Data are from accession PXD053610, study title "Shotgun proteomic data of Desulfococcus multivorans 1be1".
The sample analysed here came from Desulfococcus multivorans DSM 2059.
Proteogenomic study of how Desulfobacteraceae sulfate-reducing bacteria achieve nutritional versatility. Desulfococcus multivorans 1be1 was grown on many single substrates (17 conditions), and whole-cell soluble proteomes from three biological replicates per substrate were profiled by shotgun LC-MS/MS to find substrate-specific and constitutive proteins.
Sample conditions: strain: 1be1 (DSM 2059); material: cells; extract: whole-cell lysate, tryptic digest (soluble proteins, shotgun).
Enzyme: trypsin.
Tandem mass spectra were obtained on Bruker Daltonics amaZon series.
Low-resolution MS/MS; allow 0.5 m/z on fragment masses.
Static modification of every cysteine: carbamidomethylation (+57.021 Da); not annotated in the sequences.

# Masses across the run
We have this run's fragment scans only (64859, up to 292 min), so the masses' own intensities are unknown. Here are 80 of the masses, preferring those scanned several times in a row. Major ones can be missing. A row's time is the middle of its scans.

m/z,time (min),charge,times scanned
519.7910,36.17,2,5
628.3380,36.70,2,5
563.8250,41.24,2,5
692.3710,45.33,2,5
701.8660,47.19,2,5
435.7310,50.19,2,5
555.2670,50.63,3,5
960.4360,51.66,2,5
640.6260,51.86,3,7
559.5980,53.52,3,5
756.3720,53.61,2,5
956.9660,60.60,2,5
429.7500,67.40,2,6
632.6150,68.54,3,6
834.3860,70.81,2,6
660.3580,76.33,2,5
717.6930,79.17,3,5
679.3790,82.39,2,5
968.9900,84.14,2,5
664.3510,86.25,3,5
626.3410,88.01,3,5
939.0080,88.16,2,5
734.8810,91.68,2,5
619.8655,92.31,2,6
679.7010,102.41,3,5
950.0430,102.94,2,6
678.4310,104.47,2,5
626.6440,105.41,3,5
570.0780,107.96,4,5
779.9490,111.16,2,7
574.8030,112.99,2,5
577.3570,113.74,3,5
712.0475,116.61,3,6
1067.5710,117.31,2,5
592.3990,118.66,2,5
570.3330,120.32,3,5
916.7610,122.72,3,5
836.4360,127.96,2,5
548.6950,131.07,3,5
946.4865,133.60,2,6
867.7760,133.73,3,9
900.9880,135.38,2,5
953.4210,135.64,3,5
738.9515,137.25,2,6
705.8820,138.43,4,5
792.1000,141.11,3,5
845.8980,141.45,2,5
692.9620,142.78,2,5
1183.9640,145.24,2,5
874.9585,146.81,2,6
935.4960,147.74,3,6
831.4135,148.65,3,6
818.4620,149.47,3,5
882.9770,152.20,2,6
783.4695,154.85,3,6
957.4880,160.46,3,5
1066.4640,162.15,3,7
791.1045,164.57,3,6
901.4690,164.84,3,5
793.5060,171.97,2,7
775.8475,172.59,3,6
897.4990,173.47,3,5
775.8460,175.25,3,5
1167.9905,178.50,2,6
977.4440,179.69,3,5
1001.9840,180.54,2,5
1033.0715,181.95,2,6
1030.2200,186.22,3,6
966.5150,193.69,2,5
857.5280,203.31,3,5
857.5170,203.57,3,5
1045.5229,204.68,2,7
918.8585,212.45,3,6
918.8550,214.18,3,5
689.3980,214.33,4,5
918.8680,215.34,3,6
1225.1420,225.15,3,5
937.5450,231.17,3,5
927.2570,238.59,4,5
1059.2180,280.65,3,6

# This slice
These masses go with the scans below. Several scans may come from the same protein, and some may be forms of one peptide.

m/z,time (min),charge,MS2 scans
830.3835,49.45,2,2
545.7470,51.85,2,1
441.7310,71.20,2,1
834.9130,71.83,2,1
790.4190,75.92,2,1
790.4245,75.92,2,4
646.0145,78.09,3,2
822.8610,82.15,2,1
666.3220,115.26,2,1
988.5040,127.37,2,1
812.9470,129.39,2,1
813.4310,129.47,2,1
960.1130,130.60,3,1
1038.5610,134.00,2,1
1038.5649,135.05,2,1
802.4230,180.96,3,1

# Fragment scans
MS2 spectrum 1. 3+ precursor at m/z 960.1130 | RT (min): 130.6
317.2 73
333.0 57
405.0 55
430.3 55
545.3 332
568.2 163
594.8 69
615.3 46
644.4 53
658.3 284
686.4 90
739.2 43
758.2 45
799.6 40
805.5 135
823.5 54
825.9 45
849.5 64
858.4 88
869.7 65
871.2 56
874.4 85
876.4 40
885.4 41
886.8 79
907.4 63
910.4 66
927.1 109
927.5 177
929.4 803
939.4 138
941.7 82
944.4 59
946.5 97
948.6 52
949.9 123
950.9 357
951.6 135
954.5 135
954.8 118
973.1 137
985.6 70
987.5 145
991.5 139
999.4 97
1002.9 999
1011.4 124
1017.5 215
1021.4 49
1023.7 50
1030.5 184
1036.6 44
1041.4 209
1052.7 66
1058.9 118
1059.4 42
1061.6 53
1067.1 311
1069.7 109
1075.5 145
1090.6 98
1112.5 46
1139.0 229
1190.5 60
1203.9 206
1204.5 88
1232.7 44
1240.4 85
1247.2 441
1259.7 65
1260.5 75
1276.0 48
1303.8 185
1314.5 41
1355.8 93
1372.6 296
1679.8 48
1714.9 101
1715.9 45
Fragment annotation: 568.2 [b6-H2O], 594.8 [y10++], 658.3 [b12-H2O++], 858.4 [y7-NH3], 874.4 [b8], 910.4 [b16++], 929.4 [y16++], 946.5 [y8], 954.5 [precursor-H2O+++], 1002.9 [y17++ or b18++], 1021.4 [b9], 1041.4 [y9-H2O], 1059.4 [y9], 1067.1 [y18++ or b19++], 1090.6 [a10], 1203.9 [y20++], 1204.5 [a11], 1232.7 [b11], 1247.2 [y21++], 1303.8 [y22++]
Best match: TGNISICQFPNTEDIELAEKDENLK
Assignment confidence: highly likely
Protein: ABC-type transporter, periplasmic subunit (dsmv_2866, S7TLQ9)

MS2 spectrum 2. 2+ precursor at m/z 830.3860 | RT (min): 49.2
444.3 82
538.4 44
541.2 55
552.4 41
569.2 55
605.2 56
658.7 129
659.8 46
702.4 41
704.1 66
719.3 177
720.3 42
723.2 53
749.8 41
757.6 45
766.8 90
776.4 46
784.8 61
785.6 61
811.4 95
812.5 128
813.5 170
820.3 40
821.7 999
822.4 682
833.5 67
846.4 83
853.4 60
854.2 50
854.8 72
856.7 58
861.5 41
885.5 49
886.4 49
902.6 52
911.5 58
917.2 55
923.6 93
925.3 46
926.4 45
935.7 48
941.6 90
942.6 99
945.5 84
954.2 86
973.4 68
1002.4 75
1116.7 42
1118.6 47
Fragment annotation: 444.3 [y3], 541.2 [y4-H2O], 658.7 [y11++], 719.3 [y5], 720.3 [y5 13C], 811.4 [b8-NH3], 821.7 [precursor-H2O++], 822.4 [precursor-NH3++], 923.6 [b9-H2O], 941.6 [b9], 945.5 [y7], 1116.7 [y9]
Best match: LTEAENGLICDHCK
Assignment confidence: almost certain
Protein: UPF0434 protein dsmv_0169 (dsmv_0169, S7UX59)

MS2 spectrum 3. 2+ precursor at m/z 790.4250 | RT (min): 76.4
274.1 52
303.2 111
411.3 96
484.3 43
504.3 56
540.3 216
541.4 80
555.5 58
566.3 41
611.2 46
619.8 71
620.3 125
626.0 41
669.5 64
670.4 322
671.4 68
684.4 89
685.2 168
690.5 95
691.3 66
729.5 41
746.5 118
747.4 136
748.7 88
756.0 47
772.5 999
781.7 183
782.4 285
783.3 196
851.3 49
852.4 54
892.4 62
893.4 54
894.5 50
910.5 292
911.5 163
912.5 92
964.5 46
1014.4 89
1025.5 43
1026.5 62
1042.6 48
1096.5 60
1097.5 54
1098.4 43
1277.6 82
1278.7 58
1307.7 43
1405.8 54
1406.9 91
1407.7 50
Fragment annotation: 274.1 [y2], 411.3 [y3], 484.3 [b5], 504.3 [y8-H2O++], 540.3 [y4], 541.4 [y4 13C], 555.5 [b6], 620.3 [y11++], 669.5 [y5], 670.4 [b7], 671.4 [b7 13C], 684.4 [y12++], 781.7 [precursor-H2O++], 782.4 [y6], 892.4 [y7-H2O], 910.5 [y7], 911.5 [b9], 912.5 [b9 13C], 1025.5 [y8], 1096.5 [y9], 1405.8 [b13]
Best match: VIEAAADQLEEHVR
Assignment confidence: almost certain
Protein: Replication protein A C-terminal domain-containing protein (dsmv_1376, S7U2Z7)

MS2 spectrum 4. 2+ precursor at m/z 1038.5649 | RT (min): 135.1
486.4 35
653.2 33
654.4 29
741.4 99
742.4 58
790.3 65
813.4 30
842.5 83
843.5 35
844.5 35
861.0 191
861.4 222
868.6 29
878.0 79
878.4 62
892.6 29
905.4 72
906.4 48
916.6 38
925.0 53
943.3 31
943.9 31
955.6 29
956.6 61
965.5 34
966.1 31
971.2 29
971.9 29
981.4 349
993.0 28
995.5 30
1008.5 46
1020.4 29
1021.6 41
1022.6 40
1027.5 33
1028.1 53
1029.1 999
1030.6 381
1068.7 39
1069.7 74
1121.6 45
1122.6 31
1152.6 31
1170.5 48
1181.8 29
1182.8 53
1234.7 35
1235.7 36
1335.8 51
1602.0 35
Fragment annotation: 741.4 [y7], 742.4 [y7 13C], 842.5 [y8], 843.5 [y8 13C], 861.0 [y16++], 878.4 [b8-NH3], 955.6 [y9], 981.4 [y18++], 1008.5 [b9], 1029.1 [precursor-H2O++], 1068.7 [y10], 1121.6 [b10], 1122.6 [b10 13C], 1181.8 [y11], 1234.7 [b11], 1335.8 [b12]
Best match: DIQPEAQIILLTGHATVEK
Assignment confidence: almost certain
Protein: Response regulator receiver protein (dsmv_3179, S7TDD0)

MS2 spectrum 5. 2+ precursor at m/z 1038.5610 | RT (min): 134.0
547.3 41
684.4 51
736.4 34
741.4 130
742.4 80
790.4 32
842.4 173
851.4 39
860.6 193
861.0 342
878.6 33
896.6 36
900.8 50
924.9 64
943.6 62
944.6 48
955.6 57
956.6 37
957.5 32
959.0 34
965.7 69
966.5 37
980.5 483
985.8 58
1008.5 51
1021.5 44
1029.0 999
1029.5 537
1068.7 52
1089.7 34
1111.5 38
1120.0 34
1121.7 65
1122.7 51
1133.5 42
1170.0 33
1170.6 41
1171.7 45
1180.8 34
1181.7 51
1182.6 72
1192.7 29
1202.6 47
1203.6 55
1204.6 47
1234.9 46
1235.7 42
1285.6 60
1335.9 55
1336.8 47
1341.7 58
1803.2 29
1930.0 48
Same precursor as scan 4. The peaks in common include scan 4's b11, b12, y7, y8, y9, y10, y11 and y16++.
Fragment annotation: 547.3 [y5], 684.4 [y6], 741.4 [y7], 742.4 [y7 13C], 842.4 [y8], 860.6 [y16++], 878.6 [b8-NH3], 955.6 [y9], 956.6 [y9 13C], 1008.5 [b9], 1029.5 [precursor-H2O++], 1068.7 [y10], 1121.7 [b10], 1122.7 [b10 13C], 1181.7 [y11], 1234.9 [b11], 1235.7 [b11 13C], 1335.9 [b12], 1336.8 [b12 13C], 1930.0 [b18]
Best match: DIQPEAQIILLTGHATVEK
Assignment confidence: almost certain
Protein: Response regulator receiver protein (dsmv_3179, S7TDD0)

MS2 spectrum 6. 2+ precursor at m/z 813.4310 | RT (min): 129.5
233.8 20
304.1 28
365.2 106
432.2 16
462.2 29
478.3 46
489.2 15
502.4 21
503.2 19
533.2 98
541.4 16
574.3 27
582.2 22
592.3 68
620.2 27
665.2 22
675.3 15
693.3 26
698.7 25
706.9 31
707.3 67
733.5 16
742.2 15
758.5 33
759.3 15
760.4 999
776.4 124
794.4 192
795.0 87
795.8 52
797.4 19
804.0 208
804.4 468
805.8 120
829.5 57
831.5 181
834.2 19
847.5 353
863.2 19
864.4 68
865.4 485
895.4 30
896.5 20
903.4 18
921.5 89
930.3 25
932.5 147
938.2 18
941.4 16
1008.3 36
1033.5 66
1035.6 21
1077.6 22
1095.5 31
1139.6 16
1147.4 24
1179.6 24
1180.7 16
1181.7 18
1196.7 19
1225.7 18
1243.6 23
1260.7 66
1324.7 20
Fragment annotation: 365.2 [y3], 478.3 [y4], 693.3 [b6], 706.9 [y13++], 760.4 [y7], 776.4 [b7-H2O], 794.4 [b7], 804.4 [precursor-H2O++], 831.5 [y8], 847.5 [b8-H2O], 865.4 [b8], 932.5 [y9], 1243.6 [b12-NH3], 1260.7 [b12]
Best match: VLTMFTTAPANIMSK selected as M+1
Assignment confidence: almost certain
Protein: Extracellular solute-binding protein, family 7 (dsmv_0451, S7TQ02)

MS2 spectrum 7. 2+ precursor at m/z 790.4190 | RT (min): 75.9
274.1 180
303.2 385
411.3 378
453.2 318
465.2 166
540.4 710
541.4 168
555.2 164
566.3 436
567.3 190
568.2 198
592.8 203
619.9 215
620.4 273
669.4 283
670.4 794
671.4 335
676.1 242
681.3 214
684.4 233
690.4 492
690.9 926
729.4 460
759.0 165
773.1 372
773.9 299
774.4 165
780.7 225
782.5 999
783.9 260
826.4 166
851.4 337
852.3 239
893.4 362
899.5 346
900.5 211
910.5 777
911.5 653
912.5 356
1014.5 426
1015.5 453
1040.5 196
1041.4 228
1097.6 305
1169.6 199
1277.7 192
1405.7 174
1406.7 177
The same precursor as scan 3 and at about the same time. The peaks in common include scan 3's y2, y3, y4, y5, y6, y7, y11++ and y12++.
Fragment annotation: 274.1 [y2], 411.3 [y3], 540.4 [y4], 541.4 [y4 13C], 555.2 [b6], 619.9 [y11++], 669.4 [y5], 670.4 [b7], 671.4 [b7 13C], 684.4 [y12++], 782.5 [y6], 893.4 [b9-H2O or y7-NH3], 910.5 [y7], 1040.5 [b10], 1169.6 [b11], 1405.7 [b13], 1406.7 [b13 13C]
Best match: VIEAAADQLEEHVR
Assignment confidence: almost certain
Protein: Replication protein A C-terminal domain-containing protein (dsmv_1376, S7U2Z7)

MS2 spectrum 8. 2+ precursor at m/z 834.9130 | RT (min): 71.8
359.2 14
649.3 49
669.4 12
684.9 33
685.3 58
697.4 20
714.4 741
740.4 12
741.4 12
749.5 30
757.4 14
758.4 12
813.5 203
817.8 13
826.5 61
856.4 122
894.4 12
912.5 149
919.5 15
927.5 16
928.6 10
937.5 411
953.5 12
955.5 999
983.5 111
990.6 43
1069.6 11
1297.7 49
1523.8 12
Fragment annotation: 649.3 [y13++], 697.4 [y7-NH3], 714.4 [y7], 757.4 [b8], 813.5 [y8], 856.4 [b9], 912.5 [y9], 937.5 [b10-H2O], 955.5 [b10], 983.5 [y10]
Best match: TAEAPSEAVVPGGDLQK
Assignment confidence: highly likely
Protein: Replication protein A C-terminal domain-containing protein (dsmv_1376, S7U2Z7)

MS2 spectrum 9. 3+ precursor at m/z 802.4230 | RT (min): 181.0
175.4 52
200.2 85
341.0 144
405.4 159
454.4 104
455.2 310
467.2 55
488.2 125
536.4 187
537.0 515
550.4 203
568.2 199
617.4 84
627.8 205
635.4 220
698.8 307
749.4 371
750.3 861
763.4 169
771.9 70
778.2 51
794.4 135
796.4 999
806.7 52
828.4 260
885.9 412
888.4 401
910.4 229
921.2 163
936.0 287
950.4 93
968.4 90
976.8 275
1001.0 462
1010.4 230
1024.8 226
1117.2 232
Fragment annotation: 175.4 [y1], 341.0 [b3 or b6++], 405.4 [y3], 454.4 [b4], 536.4 [y4], 550.4 [b5-NH3], 617.4 [y5-H2O], 627.8 [y10++], 635.4 [y5], 698.8 [b12++], 749.4 [y12++], 750.3 [y6], 771.9 [b13++], 796.4 [precursor-H2O+++], 806.7 [y13++], 828.4 [b14++], 885.9 [b15++], 976.8 [y16++], 1001.0 [b17++], 1010.4 [y8]
Best match: PENILLIDDEKDFLDVMTER
Assignment confidence: almost certain
Protein: Response regulator receiver protein (dsmv_3179, S7TDD0)

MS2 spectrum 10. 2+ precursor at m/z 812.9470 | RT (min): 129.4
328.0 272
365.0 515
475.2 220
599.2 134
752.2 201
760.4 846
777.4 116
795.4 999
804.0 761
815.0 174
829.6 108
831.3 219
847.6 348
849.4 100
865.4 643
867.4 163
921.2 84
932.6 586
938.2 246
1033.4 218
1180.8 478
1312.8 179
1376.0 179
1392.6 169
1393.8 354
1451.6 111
Fragment annotation: 365.0 [y3], 760.4 [y7], 804.0 [precursor-H2O++], 831.3 [y8], 865.4 [b8], 932.6 [y9], 1033.4 [y10 or b10], 1180.8 [y11]
Best match: VLTMFTTAPANIMSK
Assignment confidence: highly likely
Protein: Extracellular solute-binding protein, family 7 (dsmv_0451, S7TQ02)

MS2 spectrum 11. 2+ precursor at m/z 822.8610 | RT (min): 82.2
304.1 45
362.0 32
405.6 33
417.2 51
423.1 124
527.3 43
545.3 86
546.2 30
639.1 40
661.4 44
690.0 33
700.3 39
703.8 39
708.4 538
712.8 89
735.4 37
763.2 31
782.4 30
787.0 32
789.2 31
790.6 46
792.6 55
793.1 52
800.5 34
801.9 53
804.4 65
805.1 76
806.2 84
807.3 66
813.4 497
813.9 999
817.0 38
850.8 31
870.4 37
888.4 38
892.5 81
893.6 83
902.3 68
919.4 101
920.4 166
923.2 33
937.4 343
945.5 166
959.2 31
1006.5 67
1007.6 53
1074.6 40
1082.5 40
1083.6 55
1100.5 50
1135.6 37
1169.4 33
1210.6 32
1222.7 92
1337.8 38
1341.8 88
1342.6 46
Fragment annotation: 304.1 [y2], 417.2 [y3], 423.1 [b4], 527.3 [y4-H2O], 545.3 [y4], 546.2 [y4 13C], 639.1 [b6], 708.4 [y5], 712.8 [y12++], 804.4 [y6-NH3], 806.2 [b8-H2O], 813.9 [precursor-H2O++], 892.5 [y7], 919.4 [b9-H2O], 920.4 [b9-NH3], 937.4 [b9], 1006.5 [y8], 1007.6 [y8 13C], 1082.5 [b10-H2O], 1083.6 [b10-NH3], 1100.5 [b10], 1135.6 [y9], 1210.6 [b11-H2O], 1222.7 [y10], 1341.8 [b12], 1342.6 [b12 13C]
Best match: YGSDSENAIYQIER
Assignment confidence: almost certain
Protein: Small ribosomal subunit protein uS8 (rpsH, S7T7X5)

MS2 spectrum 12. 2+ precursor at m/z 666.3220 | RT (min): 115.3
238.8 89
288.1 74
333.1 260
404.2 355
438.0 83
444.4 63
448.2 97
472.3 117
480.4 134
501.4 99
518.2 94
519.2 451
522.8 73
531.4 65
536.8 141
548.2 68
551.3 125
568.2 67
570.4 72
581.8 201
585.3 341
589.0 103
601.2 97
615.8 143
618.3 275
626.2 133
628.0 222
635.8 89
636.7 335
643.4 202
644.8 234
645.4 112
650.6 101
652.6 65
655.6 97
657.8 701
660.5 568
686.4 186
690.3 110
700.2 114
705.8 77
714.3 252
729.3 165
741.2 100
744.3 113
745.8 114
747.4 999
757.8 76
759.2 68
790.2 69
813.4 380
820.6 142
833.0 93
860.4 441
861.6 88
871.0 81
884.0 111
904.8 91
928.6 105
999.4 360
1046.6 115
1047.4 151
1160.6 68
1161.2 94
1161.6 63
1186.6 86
Fragment annotation: 333.1 [y3], 404.2 [y4], 472.3 [b4], 519.2 [y5], 568.2 [b5-NH3], 585.3 [b5], 601.2 [y6-NH3], 618.3 [y6], 657.8 [precursor-H2O++], 714.3 [b6], 729.3 [y7-H2O], 747.4 [y7], 813.4 [b7], 860.4 [y8], 999.4 [b9], 1046.6 [y9]
Best match: GIDWLEVDAGEK
Assignment confidence: almost certain
Protein: Isocitrate dehydrogenase [NADP] (dsmv_0163, S7V2C8)

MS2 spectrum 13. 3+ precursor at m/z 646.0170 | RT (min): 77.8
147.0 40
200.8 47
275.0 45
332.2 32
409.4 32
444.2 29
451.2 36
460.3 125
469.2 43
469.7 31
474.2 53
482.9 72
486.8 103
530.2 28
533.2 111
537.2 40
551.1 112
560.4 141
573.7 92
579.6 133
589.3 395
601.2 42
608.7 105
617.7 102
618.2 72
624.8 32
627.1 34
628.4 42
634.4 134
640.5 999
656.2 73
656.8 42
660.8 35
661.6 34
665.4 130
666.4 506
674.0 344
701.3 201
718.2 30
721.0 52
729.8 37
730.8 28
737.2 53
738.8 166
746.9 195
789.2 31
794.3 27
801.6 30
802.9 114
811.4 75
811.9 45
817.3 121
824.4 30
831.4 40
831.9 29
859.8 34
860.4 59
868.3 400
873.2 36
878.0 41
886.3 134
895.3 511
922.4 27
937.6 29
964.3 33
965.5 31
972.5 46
Fragment annotation: no ion series assigned
Best match: no reliable match

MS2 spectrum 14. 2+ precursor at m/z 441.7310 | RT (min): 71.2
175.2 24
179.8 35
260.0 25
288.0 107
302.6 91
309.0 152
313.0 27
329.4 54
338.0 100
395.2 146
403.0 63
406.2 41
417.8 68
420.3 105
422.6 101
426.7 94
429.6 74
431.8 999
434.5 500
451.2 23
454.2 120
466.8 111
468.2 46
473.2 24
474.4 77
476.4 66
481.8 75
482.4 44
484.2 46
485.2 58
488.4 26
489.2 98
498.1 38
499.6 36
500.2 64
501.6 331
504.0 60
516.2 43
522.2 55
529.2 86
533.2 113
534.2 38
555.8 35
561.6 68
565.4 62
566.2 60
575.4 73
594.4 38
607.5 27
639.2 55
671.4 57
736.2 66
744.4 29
Fragment annotation: no ion series assigned
Best match: no reliable match

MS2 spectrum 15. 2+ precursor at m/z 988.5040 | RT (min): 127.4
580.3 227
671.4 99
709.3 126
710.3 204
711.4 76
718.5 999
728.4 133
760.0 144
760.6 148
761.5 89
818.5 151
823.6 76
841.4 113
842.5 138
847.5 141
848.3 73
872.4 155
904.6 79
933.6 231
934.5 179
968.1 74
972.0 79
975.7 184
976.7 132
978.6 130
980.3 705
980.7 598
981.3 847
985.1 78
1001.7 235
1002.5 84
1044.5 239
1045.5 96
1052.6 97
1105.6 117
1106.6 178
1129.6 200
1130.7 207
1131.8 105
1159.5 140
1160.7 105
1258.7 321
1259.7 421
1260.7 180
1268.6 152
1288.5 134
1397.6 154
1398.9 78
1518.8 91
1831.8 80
Fragment annotation: 718.5 [y6 or b7], 760.0 [y13++], 847.5 [b8], 848.3 [b8 13C], 904.6 [y8], 975.7 [b9], 976.7 [b9 13C], 1001.7 [y9], 1002.5 [y9 13C], 1129.6 [y10], 1258.7 [y11], 1518.8 [y13]
Best match: LGATDFIEKPADLETLSR
Assignment confidence: highly likely
Protein: Response regulator receiver protein (dsmv_3179, S7TDD0)

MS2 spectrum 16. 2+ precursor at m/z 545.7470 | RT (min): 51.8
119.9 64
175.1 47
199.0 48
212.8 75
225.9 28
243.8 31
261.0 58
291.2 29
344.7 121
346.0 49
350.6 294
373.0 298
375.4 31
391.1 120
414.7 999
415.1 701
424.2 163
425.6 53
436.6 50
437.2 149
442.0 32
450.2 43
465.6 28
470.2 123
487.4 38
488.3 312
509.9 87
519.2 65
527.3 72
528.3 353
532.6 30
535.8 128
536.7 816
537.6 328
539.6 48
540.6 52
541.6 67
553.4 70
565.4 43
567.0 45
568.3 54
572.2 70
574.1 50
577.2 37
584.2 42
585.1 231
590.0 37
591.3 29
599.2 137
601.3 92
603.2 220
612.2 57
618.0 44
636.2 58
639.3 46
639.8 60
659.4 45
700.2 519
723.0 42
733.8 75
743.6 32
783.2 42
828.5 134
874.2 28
Fragment annotation: 175.1 [y1], 350.6 [y6++], 373.0 [b3-H2O], 391.1 [y3 or b3], 424.2 [y7++], 470.2 [y4-H2O or b4-H2O], 488.3 [y4], 536.7 [precursor-H2O++], 603.2 [y5 or b5], 700.2 [y6], 783.2 [b7-H2O]
Best match: ENFPDPTDR
Assignment confidence: almost certain
Protein: RNA polymerase-binding transcription factor DksA (dksA, S7TZ38)

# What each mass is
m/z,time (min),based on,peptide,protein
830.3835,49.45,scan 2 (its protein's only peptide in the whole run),LTEAENGLICDHCK,UPF0434 protein dsmv_0169 (S7UX59) (rests on one peptide)
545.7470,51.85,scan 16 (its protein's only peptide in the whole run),ENFPDPTDR,dksA (rests on one peptide)
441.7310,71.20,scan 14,unknown,-
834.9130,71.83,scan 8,TAEAPSEAVVPGGDLQK,Replication protein A C-terminal domain-containing protein (S7U2Z7)
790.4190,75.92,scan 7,VIEAAADQLEEHVR,Replication protein A C-terminal domain-containing protein (S7U2Z7)
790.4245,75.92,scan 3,VIEAAADQLEEHVR,Replication protein A C-terminal domain-containing protein (S7U2Z7)
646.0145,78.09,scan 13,unknown,-
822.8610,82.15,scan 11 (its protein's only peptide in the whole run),YGSDSENAIYQIER,rpsH (rests on one peptide)
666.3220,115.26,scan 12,GIDWLEVDAGEK,Isocitrate dehydrogenase [NADP] (S7V2C8)
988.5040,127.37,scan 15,LGATDFIEKPADLETLSR,Response regulator receiver protein (S7TDD0)
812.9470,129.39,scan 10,VLTMFTTAPANIMSK,"Extracellular solute-binding protein, family 7 (S7TQ02)"
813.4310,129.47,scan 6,VLTMFTTAPANIMSK selected as M+1,"Extracellular solute-binding protein, family 7 (S7TQ02)"
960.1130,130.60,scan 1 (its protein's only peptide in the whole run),TGNISICQFPNTEDIELAEKDENLK,"ABC-type transporter, periplasmic subunit (S7TLQ9) (rests on one peptide)"
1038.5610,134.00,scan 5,DIQPEAQIILLTGHATVEK,Response regulator receiver protein (S7TDD0)
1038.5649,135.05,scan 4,DIQPEAQIILLTGHATVEK,Response regulator receiver protein (S7TDD0)
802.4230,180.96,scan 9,PENILLIDDEKDFLDVMTER,Response regulator receiver protein (S7TDD0)

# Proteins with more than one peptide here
- Scans 3, 7 and 8: 2 peptides of Replication protein A C-terminal domain-containing protein (dsmv_1376, S7U2Z7). These scans cover residues 21-34 and 69-85 of its 164 residues.
- Scans 4, 5, 9 and 15: 3 peptides of Response regulator receiver protein (dsmv_3179, S7TDD0). These scans cover residues 2-21, 70-88 and 95-112 of its 142 residues.